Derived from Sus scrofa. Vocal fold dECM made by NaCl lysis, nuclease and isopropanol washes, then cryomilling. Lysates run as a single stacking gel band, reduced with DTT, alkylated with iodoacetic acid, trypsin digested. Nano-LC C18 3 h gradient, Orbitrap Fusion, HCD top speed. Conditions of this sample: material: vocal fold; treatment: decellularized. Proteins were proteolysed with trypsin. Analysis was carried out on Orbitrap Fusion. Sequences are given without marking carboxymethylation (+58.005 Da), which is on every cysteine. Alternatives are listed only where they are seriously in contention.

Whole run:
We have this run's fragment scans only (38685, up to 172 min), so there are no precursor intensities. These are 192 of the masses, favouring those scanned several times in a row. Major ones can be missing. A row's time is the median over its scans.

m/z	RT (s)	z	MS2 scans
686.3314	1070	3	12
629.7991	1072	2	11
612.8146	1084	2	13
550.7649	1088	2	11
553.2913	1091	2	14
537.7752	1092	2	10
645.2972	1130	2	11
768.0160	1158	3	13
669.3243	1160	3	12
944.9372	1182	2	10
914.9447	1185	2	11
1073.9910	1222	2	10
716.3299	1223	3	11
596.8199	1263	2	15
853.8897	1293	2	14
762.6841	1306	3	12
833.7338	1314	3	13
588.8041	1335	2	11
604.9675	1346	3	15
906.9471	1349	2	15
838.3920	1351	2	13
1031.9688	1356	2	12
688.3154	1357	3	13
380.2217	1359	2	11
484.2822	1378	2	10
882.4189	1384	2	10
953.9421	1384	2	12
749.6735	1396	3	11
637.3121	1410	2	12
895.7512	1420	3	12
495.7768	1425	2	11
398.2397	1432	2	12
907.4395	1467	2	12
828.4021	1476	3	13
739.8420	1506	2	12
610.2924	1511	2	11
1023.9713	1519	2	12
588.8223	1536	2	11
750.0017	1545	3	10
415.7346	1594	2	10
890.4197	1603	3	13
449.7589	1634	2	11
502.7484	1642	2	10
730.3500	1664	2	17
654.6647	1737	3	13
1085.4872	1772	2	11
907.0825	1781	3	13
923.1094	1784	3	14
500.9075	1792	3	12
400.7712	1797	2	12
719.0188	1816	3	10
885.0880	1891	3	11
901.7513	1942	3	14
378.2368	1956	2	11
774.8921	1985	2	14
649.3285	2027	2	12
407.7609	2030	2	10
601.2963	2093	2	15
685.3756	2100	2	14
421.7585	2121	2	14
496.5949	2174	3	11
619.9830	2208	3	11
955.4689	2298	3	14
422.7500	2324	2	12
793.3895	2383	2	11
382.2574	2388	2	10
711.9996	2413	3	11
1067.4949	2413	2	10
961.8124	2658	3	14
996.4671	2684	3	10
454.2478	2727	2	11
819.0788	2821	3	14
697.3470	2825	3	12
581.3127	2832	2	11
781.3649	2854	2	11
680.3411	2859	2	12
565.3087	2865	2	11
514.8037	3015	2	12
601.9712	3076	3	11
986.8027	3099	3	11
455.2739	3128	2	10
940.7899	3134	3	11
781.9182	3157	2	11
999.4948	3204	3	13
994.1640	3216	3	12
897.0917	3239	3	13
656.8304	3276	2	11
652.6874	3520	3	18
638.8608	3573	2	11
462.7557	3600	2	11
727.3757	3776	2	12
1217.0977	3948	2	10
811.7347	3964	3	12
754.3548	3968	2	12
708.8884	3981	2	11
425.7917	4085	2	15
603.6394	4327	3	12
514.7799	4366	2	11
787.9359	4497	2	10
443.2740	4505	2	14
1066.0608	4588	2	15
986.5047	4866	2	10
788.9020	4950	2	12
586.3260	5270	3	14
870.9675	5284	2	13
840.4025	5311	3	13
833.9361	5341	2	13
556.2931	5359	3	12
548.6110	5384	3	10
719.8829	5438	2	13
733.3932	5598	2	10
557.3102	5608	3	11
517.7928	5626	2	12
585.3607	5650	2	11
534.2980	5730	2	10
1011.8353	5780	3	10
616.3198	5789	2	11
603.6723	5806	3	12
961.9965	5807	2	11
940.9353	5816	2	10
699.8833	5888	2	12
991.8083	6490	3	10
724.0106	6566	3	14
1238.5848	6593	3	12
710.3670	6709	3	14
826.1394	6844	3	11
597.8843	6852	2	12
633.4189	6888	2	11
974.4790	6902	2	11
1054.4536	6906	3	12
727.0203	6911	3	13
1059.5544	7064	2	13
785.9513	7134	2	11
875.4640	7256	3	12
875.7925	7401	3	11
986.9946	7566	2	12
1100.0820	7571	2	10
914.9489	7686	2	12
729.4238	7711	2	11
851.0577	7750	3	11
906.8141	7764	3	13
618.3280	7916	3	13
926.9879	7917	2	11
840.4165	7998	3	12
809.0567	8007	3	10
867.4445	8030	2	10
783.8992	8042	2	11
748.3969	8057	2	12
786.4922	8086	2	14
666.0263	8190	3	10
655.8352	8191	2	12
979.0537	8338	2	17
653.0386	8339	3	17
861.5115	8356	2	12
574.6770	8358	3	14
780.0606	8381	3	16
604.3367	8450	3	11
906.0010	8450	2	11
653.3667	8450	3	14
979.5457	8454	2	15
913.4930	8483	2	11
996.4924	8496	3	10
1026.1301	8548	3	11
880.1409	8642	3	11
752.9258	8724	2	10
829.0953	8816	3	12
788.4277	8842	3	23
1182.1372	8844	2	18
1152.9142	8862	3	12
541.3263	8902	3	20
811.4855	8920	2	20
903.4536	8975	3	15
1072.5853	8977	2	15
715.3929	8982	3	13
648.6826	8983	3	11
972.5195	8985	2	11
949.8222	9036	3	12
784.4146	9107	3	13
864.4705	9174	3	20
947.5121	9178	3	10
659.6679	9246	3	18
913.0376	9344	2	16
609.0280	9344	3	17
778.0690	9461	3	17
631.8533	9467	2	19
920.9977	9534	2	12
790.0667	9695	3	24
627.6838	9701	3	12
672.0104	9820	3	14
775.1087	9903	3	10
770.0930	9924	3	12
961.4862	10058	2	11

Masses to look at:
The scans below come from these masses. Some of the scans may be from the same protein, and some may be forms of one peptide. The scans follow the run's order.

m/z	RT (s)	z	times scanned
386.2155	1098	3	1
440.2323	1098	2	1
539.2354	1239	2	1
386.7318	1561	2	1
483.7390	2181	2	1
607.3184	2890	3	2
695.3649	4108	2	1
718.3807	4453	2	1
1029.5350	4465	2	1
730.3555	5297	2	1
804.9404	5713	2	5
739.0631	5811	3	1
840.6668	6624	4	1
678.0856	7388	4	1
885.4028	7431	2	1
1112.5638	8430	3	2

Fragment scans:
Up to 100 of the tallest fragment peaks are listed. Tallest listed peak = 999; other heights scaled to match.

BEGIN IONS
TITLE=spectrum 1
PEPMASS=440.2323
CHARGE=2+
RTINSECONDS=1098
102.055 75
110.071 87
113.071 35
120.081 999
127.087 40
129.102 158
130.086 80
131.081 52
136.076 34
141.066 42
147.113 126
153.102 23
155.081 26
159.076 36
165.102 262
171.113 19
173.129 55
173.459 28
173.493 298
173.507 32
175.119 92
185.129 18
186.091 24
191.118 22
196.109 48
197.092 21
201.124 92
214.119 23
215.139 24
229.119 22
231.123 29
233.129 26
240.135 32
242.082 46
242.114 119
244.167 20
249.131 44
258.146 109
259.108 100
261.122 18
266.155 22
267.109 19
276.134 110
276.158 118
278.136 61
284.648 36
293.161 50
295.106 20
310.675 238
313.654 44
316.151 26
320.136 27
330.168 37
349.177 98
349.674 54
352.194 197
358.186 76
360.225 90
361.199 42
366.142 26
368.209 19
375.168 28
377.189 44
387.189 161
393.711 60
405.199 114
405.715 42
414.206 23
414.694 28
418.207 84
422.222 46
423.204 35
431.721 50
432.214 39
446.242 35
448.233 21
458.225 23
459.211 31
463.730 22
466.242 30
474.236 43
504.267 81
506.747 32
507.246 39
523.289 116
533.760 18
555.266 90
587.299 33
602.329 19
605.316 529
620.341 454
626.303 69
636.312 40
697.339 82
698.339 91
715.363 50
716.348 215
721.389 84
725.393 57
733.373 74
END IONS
Labelled peaks:
620.341,y(6)
310.675,y(6)(2+)
352.194,y(7)-H2O(2+)
129.102,y(1)-H2O
147.113,y(1)
242.114,b(3)-H2O
523.289,y(5)
360.225,y(4)
721.389,y(7)
130.086,y(1)-NH3
131.081,a(2)
431.721,precursor-NH3(2+)
474.236,internal-PYGGV
361.199,y(7)(2+)
141.066,b(2)-H2O
159.076,b(2)
136.076,Imm-Y
375.168,internal-PYGG
214.119,internal-GGV
Ranking:
- GTTPYGGVK (prob. 99%)
Likely interfering peptide: KHEAFESDLAAHQDR [z=4] - y(1) 175.119, y(3) 418.207, b(4) 466.242, y(4) 555.266, y(5) 626.303, y(6) 697.339

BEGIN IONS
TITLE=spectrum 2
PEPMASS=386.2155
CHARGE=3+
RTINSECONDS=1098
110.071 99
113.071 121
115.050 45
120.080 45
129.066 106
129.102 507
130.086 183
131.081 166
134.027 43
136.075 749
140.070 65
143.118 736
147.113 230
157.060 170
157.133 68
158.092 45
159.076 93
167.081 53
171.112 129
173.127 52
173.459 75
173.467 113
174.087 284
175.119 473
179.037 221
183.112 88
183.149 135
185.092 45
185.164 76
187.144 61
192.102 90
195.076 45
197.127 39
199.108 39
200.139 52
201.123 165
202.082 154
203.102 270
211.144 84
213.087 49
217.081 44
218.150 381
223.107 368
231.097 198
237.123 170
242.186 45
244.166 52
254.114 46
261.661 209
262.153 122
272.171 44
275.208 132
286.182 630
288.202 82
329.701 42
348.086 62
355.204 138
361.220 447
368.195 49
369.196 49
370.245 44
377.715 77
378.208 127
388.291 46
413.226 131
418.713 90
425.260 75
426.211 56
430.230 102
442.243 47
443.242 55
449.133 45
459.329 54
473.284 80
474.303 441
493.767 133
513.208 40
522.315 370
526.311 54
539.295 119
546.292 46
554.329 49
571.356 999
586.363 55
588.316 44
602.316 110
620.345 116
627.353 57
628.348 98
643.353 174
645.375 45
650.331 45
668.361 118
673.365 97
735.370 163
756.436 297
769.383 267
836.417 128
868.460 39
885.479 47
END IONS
Labelled peaks:
143.118,a(2)
129.102,y(1)-H2O
218.150,y(2)
756.436,y(7)
147.113,y(1)
130.086,y(1)-NH3
643.353,y(6)
201.123,y(2)-NH3
355.204,b(7)-H2O(2+)
493.767,y(9)(2+)
171.112,b(2)
430.230,y(4)
443.242,y(8)(2+)
200.139,y(2)-H2O
244.166,a(3)
885.479,y(8)
868.460,y(8)-NH3
Ranking:
- AVTELGRPDAK (prob. 99%)
Likely interfering peptide: GTYTDCAIKK [z=3] - b(2) 159.076, y(2) 275.208, y(3) 388.291, y(4) 459.329, y(5) 620.345, y(6) 735.370, y(7) 836.417

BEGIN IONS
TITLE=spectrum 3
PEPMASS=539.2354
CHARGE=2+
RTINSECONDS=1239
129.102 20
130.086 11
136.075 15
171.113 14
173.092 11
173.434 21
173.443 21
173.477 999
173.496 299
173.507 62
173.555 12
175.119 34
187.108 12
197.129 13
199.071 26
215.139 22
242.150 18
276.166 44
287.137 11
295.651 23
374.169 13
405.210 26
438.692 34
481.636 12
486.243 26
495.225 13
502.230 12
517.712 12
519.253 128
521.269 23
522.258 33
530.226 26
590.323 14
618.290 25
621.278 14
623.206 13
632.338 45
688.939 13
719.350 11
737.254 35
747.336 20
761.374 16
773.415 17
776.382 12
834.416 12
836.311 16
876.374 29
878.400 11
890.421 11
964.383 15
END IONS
Labelled peaks:
737.254,y(6)
175.119,y(1)
530.226,precursor-H2O(2+)
242.150,b(3)
836.311,y(7)
964.383,y(9)
171.113,b(2)
623.206,y(5)
Ranking:
- IGAVNCGDDR (prob. 90%)

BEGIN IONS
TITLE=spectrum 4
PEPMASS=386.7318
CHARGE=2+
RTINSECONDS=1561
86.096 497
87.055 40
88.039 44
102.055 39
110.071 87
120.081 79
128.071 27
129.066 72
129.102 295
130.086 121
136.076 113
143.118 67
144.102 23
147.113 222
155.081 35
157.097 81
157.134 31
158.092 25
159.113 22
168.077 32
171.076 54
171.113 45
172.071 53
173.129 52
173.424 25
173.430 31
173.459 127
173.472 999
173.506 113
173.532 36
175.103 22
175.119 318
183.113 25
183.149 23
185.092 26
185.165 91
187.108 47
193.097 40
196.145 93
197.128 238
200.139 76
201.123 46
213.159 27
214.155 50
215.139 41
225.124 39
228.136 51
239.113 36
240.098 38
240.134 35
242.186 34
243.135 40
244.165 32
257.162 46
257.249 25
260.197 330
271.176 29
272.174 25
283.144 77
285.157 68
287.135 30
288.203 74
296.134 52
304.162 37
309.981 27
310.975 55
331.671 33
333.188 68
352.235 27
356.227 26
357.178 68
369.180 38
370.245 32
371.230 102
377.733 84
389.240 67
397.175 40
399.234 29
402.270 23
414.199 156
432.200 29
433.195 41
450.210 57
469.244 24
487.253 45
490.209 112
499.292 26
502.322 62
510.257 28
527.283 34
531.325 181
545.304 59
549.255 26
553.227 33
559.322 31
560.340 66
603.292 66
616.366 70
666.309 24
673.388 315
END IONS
Labelled peaks:
86.096,Imm-L/I
260.197,y(2)
673.388,y(6)
129.102,a(2)
147.113,y(1)
414.199,internal-GNIE
130.086,y(1)-NH3
371.230,y(3)-H2O
157.097,b(2)
616.366,y(5)
285.157,internal-GNI
357.178,internal-NIE
389.240,y(3)
502.322,y(4)
87.055,Imm-N
102.055,Imm-E
242.186,y(2)-H2O
Ranking:
- VGNIEIK (prob. 99%)

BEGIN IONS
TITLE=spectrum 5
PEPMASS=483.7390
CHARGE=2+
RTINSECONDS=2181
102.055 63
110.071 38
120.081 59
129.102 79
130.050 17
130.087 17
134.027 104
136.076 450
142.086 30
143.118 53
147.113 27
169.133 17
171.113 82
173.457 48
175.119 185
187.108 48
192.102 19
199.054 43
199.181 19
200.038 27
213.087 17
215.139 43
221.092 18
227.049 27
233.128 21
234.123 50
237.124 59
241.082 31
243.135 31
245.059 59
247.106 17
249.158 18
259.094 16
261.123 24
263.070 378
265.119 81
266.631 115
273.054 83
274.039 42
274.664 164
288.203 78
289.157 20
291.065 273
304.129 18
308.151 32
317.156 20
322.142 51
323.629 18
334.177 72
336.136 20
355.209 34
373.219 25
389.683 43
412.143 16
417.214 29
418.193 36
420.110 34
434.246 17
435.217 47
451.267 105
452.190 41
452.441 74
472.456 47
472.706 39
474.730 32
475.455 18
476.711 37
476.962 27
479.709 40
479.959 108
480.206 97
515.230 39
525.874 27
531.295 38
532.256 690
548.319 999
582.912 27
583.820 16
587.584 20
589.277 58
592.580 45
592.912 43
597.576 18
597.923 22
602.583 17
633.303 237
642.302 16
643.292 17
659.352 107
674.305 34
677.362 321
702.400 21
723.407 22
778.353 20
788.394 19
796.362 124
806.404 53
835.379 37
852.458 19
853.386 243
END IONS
Labelled peaks:
532.256,y(4)
136.076,Imm-Y
853.386,y(7)
633.303,y(5)
175.119,y(1)
796.362,y(6)
266.631,y(4)(2+)
171.113,b(2)
334.177,b(3)
143.118,a(2)
322.142,internal-GYT
389.683,y(6)-H2O(2+)
515.230,y(4)-NH3
835.379,y(7)-H2O
418.193,y(7)-H2O(2+)
474.730,precursor-H2O(2+)
308.151,y(5)-H2O(2+)
417.214,b(4)-H2O
336.136,y(2)
778.353,y(6)-H2O
317.156,y(5)(2+)
304.129,internal-GYT-H2O
Ranking:
- LGYTPVCR (prob. 99%)
Likely interfering peptide: CEEPYLR [z=2] - y(2) 288.203, b(2) 291.065, b(3) 420.110, y(3) 451.267, y(4) 548.319, y(5) 677.362, y(6) 806.404

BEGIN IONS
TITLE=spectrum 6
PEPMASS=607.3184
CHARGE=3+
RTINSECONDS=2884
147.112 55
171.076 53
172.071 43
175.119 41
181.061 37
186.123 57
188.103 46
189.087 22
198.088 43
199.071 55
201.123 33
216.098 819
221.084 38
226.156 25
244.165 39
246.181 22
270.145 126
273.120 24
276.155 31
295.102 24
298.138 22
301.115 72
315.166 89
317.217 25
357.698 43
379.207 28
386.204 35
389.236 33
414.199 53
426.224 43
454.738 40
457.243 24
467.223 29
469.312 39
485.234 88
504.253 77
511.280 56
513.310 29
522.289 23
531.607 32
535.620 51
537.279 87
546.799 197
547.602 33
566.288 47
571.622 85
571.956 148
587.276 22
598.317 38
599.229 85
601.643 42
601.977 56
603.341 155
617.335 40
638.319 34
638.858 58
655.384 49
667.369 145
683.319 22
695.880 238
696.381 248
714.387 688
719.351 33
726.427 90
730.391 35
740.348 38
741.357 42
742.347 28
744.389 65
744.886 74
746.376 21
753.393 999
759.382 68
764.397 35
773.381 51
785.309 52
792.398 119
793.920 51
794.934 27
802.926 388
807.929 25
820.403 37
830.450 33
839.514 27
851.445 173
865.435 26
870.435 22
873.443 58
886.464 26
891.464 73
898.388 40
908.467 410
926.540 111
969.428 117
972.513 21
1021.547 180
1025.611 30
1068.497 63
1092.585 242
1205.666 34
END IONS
Labelled peaks:
753.393,y(17)(2+)
216.098,b(2)
714.387,y(8)
908.467,y(10)
802.926,y(18)(2+)
696.381,y(8)-H2O
1092.585,y(12)
695.880,y(16)(2+)
546.799,y(12)(2+)
1021.547,y(11)
851.445,y(9)
603.341,y(13)(2+)
667.369,y(15)(2+)
315.166,b(3)
504.253,y(6)
744.886,y(17)-NH3(2+)
301.115,internal-N(+0.98)GGA
759.382,b(17)(2+)
744.389,y(17)-H2O(2+)
638.858,y(14)(2+)
511.280,y(11)(2+)
601.977,precursor-NH3(3+) M+1
199.071,b(2)-NH3
793.920,y(18)-H2O(2+)
535.620,y(18)(3+)
188.103,a(2)
198.088,b(2)-H2O
357.698,y(8)(2+)
426.224,y(9)(2+)
601.643,precursor-NH3(3+)
175.119,y(1)
454.738,y(10)(2+)
617.335,y(7)
1205.666,y(13)
379.207,internal-ALGH
273.120,internal-GSGA
298.138,b(3)-NH3
Ranking:
- TNVN(+0.98)GGAIALGHPLGGSGAR (prob. 99%)

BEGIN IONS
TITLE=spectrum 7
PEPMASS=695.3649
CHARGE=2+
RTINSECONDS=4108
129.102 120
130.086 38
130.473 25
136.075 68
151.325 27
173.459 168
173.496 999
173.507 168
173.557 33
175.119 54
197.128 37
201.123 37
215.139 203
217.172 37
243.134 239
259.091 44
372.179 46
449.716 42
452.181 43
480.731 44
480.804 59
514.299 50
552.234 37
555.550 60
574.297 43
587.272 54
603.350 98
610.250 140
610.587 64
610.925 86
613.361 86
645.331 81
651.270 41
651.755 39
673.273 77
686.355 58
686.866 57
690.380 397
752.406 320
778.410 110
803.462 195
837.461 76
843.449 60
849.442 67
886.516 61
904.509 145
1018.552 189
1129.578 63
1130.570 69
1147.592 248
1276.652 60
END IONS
Labelled peaks:
690.380,y(6)
1147.592,y(10)
243.134,b(2)
215.139,a(2)
803.462,y(7)
1018.552,y(9)
904.509,y(8)
603.350,y(5)
1130.570,y(10)-NH3
1129.578,y(10)-H2O
886.516,y(8)-H2O
1276.652,y(11)
686.355,precursor-H2O(2+)
587.272,b(5)
175.119,y(1)
372.179,b(3)
574.297,y(10)(2+)
Ranking:
- IEENTLSSDLLR (prob. 99%)

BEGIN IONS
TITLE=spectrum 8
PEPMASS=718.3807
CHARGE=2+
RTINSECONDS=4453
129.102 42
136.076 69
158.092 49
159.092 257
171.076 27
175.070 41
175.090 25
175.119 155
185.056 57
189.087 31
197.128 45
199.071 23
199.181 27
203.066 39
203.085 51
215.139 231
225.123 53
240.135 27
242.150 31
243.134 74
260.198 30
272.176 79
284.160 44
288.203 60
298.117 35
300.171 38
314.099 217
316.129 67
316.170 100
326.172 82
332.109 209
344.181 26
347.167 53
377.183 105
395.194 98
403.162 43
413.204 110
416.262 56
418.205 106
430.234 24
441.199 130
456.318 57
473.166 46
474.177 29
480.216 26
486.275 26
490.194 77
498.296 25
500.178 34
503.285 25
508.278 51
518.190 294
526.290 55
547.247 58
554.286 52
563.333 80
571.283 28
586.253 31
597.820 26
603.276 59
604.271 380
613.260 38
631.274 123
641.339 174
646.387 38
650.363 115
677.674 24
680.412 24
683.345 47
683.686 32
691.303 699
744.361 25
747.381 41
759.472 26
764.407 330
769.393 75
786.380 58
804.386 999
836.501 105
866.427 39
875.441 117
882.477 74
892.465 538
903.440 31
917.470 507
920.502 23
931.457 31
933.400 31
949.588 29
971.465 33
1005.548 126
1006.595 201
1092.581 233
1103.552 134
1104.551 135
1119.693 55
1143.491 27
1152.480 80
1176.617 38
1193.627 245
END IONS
Labelled peaks:
892.465,y(7)
764.407,y(6)
1193.627,y(10)
1092.581,y(9)
215.139,a(2)
175.119,y(1)
1005.548,y(8)
875.441,y(7)-NH3
650.363,y(5)
413.204,b(4)-H2O
326.172,b(3)-H2O
563.333,y(4)
243.134,b(2)
288.203,y(2)
416.262,y(3)
526.290,b(5)-H2O
225.123,b(2)-H2O
158.092,y(1)-NH3
747.381,y(6)-NH3
344.181,b(3)
Ranking:
- EITSLQNSFQLR (prob. 99%)
Likely interfering peptide: DSEWILSGEAGDR [z=2] - b(2) 203.066, b(3) 332.109, y(3) 347.167, y(4) 418.205, b(4) 518.190, y(5) 547.247, y(6) 604.271, b(5) 631.274, y(7) 691.303, b(6) 744.361, y(8) 804.386, y(9) 917.470, y(10) 1103.552

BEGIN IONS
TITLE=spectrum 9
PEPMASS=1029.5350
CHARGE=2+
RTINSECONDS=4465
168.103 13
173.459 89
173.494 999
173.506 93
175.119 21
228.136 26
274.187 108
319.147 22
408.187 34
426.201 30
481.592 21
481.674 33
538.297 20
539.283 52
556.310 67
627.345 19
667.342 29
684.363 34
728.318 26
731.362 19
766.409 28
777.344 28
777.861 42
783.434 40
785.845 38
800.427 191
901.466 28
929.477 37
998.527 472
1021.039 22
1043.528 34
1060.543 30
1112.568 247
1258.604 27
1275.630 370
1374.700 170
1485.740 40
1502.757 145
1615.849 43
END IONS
Labelled peaks:
998.527,y(9)
1275.630,y(11)
1112.568,y(10)
800.427,y(7)
1374.700,y(12)
1502.757,y(13)
274.187,y(2)
556.310,b(6)
539.283,b(6)-NH3
1615.849,y(14)
1485.740,y(13)-NH3
783.434,b(8)
929.477,b(9)-NH3
684.363,b(7)
1060.543,b(10)
426.201,b(5)-NH3
667.342,b(7)-NH3
766.409,b(8)-NH3
901.466,y(8)
1258.604,y(11)-NH3
228.136,b(3)
175.119,y(1)
538.297,b(6)-H2O
Ranking:
- GVATNIQVYNPTPNSLDVR (prob. 99%)

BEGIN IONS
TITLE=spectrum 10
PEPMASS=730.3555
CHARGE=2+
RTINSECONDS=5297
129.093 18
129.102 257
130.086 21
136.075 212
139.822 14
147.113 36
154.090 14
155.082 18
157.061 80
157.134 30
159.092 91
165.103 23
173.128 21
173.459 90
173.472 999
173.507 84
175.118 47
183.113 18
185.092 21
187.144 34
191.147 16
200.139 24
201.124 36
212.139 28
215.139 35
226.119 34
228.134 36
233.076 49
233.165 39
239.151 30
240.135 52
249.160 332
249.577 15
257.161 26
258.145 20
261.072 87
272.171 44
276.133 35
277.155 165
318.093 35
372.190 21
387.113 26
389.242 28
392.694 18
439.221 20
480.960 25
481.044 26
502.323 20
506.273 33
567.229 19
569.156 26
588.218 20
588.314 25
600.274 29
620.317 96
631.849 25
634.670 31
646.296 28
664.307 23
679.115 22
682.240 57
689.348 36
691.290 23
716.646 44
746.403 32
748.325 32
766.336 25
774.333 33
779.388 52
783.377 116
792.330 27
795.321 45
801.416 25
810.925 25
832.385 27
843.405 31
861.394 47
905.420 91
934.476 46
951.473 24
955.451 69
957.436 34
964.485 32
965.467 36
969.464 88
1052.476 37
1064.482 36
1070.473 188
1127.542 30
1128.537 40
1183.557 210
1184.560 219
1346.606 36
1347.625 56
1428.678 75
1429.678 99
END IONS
Labelled peaks:
249.160,a(2)
129.102,y(1)-H2O
1184.560,b(9)
136.075,Imm-Y
1183.557,y(9)
1070.473,y(8)
277.155,b(2)
955.451,y(7)
1052.476,y(8)-H2O
1346.606,y(10)
147.113,y(1)
389.242,y(3)
569.156,internal-DCYE
130.086,y(1)-NH3
258.145,y(2)-H2O
502.323,y(4)
Ranking:
- IYIDCYEIIEK (prob. 99%)

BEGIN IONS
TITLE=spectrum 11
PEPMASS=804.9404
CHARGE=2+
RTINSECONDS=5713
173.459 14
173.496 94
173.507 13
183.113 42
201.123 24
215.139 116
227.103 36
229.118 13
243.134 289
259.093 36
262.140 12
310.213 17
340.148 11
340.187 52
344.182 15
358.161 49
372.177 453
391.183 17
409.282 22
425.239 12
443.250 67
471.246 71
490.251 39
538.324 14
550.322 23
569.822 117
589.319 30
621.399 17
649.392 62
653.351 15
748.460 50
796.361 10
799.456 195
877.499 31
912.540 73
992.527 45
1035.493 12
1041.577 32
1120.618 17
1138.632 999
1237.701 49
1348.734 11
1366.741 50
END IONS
Labelled peaks:
1138.632,y(10)
372.177,b(3)
243.134,b(2)
799.456,y(7)
569.822,y(10)(2+)
215.139,a(2)
912.540,y(8)
471.246,b(4)
443.250,a(4)
649.392,internal-PELPLV
340.187,internal-PEL
1366.741,y(12)
1237.701,y(11)
358.161,internal-EEV
490.251,y(4)
259.093,internal-EE
227.103,internal-PE
1041.577,y(9)
589.319,y(5)
201.123,internal-EV-CO
550.322,internal-PELPL
409.282,internal-PLVV
1120.618,y(10)-H2O
391.183,y(3)
310.213,internal-PLV
653.351,internal-PLVVED
344.182,a(3)
538.324,internal-PLVVE
229.118,internal-EV
262.140,y(2)
340.148,internal-EEV-H2O
1348.734,y(12)-H2O
Ranking:
- IEEVPELPLVVEDK (prob. 99%)

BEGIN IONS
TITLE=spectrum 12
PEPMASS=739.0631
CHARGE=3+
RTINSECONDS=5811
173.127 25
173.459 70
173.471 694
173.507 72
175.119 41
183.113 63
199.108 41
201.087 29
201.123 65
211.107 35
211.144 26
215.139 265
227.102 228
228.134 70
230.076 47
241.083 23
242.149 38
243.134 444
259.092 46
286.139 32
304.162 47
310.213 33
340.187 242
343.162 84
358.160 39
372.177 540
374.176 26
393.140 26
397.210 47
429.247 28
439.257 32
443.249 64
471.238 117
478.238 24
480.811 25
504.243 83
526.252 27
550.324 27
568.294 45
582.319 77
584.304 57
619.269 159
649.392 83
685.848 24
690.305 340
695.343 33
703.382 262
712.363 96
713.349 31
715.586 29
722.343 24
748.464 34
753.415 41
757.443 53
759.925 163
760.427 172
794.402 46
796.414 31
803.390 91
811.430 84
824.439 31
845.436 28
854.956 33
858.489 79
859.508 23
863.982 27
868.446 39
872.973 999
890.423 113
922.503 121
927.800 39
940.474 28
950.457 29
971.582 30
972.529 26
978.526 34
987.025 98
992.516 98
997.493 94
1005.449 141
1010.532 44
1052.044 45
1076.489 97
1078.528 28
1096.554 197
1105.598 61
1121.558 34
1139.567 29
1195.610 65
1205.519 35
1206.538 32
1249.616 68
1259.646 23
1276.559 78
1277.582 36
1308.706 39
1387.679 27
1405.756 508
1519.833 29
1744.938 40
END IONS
Compared with scan 11, the neutral mass is about 606.30 Da heavier. Shared peaks include scan 11's b(2) and b(3). Shifted by that mass: that scan's y(2) to 868.446 (y(7) here), y(3) to 997.493 (y(8) here), y(4) to 1096.554 (y(9) here), y(5) to 1195.610 (y(10) here), y(7) to 1405.756 (y(12) here).
Labelled peaks:
872.973,y(15)(2+)
372.177,b(3)
1405.756,y(12)
243.134,b(2)
215.139,a(2)
703.382,y(12)(2+)
340.187,internal-PEL
227.102,internal-PE
1096.554,y(9)
760.427,y(13)(2+) M+1
759.925,y(13)(2+)
922.503,y(16)(2+)
987.025,y(17)(2+)
997.493,y(8)
649.392,internal-PELPLV
1195.610,y(10)
304.162,y(5)-H2O(2+)
397.210,y(3)
259.092,internal-EE
568.294,b(5)
199.108,y(3)(2+)
753.415,y(6)
1744.938,y(15)
358.160,internal-EEV
1308.706,y(11)
868.446,y(7)
978.526,y(17)-NH3(2+)
310.213,internal-PLV
439.257,internal-VPEL
824.439,y(14)(2+)
550.324,internal-PELPL
526.252,y(4)
211.144,internal-LP
241.083,internal-EE-H2O
Ranking:
- IEEVPELPLVVEDKVESYK (prob. 99%)
Likely interfering peptide: NDLQLQVQAEADSLADAEER [z=3] - y(1) 175.119, b(2) 230.076, b(3) 343.162, y(4) 504.243, b(5) 584.304, y(5) 619.269, y(6) 690.305, b(6) 712.363, y(7) 803.390, b(7) 811.430, y(8) 890.423, y(9) 1005.449, b(9) 1010.532, y(10) 1076.489, b(10) 1139.567, y(12) 1276.559

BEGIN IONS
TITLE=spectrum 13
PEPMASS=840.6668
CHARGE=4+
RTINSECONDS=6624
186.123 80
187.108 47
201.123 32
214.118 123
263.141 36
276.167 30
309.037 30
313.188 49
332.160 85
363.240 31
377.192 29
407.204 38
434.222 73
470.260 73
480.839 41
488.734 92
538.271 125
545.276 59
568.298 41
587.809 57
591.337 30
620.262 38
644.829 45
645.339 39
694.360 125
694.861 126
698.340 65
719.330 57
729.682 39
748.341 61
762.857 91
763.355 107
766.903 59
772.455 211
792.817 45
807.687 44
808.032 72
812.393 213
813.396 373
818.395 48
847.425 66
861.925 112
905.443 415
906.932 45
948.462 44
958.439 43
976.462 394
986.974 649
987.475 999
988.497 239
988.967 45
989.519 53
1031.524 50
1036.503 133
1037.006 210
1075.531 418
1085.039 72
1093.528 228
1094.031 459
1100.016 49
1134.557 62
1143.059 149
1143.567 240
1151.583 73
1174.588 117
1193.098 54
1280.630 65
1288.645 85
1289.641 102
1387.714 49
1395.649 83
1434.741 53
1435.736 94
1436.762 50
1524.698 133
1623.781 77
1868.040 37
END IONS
Labelled peaks:
987.475,y(17)(2+) M+1
986.974,y(17)(2+)
1094.031,y(19)(2+) M+1
1075.531,b(9)
905.443,y(16)(2+)
976.462,b(8)
813.396,b(7)
1143.567,y(20)(2+) M+1
1093.528,y(19)(2+)
812.393,y(14)(2+)
772.455,y(7)
1037.006,y(18)(2+) M+1
1143.059,y(20)(2+)
1036.503,y(18)(2+)
1524.698,y(13)
694.861,b(12)(2+) M+1
694.360,b(12)(2+)
538.271,b(9)(2+)
214.118,internal-VN
1174.588,b(10)
861.925,y(15)(2+)
763.355,y(13)(2+) M+1
1289.641,b(11) M+1
488.734,b(8)(2+)
762.857,y(13)(2+)
1288.645,b(11)
1395.649,y(12)
186.123,internal-KG
1623.781,y(14)
434.222,y(4)
1151.583,y(10)
1280.630,y(11)
698.340,y(12)(2+)
1134.557,y(10)-NH3
719.330,internal-PETEYV
587.809,b(10)(2+)
1031.524,b(18)-H2O(2+)
313.188,internal-VVN
1387.714,b(12)
187.108,internal-SV
644.829,b(11)(2+)
948.462,a(8)
958.439,b(8)-H2O
407.204,b(7)(2+)
263.141,internal-YV
201.123,a(2)
Ranking:
- DLKPETEYVVNVYSVVEDEYSEPLKGTEK (prob. 99%)

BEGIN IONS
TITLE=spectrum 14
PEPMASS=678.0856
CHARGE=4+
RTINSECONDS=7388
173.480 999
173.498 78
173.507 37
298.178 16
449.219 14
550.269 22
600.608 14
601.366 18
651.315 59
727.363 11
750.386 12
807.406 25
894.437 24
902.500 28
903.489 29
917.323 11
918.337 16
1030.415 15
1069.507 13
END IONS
Labelled peaks:
651.315,y(5)
807.406,y(7)
894.437,y(8)
550.269,y(4)
298.178,b(3)-H2O
449.219,y(3)
750.386,y(6)
Ranking:
- LTTPTYGDLNHLVSATMSGVTTCLR (prob. 90%)

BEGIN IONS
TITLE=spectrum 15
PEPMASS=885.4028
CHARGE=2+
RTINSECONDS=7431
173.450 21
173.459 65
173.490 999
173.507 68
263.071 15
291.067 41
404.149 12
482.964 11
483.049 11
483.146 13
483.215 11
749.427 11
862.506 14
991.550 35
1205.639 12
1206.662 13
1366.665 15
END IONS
Labelled peaks:
291.067,b(2)
991.550,y(9)
1366.665,y(12)
263.071,a(2)
862.506,y(8)
404.149,b(3)
1205.639,y(11)
749.427,y(7)
Ranking:
- CELCDVELADLGFVK (prob. 90%)

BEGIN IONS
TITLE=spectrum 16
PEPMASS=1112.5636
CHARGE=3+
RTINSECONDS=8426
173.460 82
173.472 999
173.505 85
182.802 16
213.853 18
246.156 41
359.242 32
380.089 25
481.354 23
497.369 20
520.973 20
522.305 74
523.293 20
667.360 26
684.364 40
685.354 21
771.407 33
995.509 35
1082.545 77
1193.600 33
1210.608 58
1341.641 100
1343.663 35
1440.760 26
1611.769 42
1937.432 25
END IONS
Labelled peaks:
1341.641,y(12)
1082.545,y(10)
522.305,y(4)
1210.608,y(11)
1611.769,y(15)
246.156,y(2)
684.364,b(8)
995.509,y(9)
1193.600,b(13)-H2O
771.407,b(9)
359.242,y(3)
Ranking:
- AALSAGNVSPETIDSVIVGNVMQSSSDAIYLAR (prob. 90%)

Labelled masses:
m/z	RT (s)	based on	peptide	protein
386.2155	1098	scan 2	AVTELGRPDAK	SLA-DRB1
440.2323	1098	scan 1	GTTPYGGVK	ACAT1
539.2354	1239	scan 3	IGAVNCGDDR	DNAJC10
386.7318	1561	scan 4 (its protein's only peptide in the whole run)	VGNIEIK	ACTR2 (rests on one peptide)
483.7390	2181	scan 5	LGYTPVCR	PAFAH1B3
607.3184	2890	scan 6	TNVN(+0.98)GGAIALGHPLGGSGAR	ACAA2
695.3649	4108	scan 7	IEENTLSSDLLR	DSG3
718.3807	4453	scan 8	EITSLQNSFQLR	SLMAP
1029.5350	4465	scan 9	GVATNIQVYNPTPNSLDVR	COL12A1
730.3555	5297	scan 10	IYIDCYEIIEK	COL12A1
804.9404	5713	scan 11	IEEVPELPLVVEDK	RPL4
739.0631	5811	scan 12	IEEVPELPLVVEDKVESYK	RPL4
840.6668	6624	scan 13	DLKPETEYVVNVYSVVEDEYSEPLKGTEK	COL12A1
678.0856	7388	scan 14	LTTPTYGDLNHLVSATMSGVTTCLR	TUBB (or a close relative)
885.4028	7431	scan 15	CELCDVELADLGFVK	LIM and senescent cell antigen-like-containing domain protein 2 (A0A481BEJ4)
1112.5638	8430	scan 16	AALSAGNVSPETIDSVIVGNVMQSSSDAIYLAR	ACAA2

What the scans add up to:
- Scans 6 and 16: 2 peptides of Acetyl-CoA acyltransferase 2 (ACAA2, A0A8D0NUH5). These scans cover residues 39-71 and 341-360 of its 398 residues.
- Scans 9, 10 and 13: 3 peptides of Collagen alpha-1(XII) chain (COL12A1, A0A8D1QHX8). These scans cover residues 1444-1472, 1937-1955 and 2664-2674 of its 3065 residues.
- Scans 11 and 12: 2 peptides of Large ribosomal subunit protein uL4 (RPL4, A0A8D0MVI8). These scans cover residues 166-184 of its 449 residues.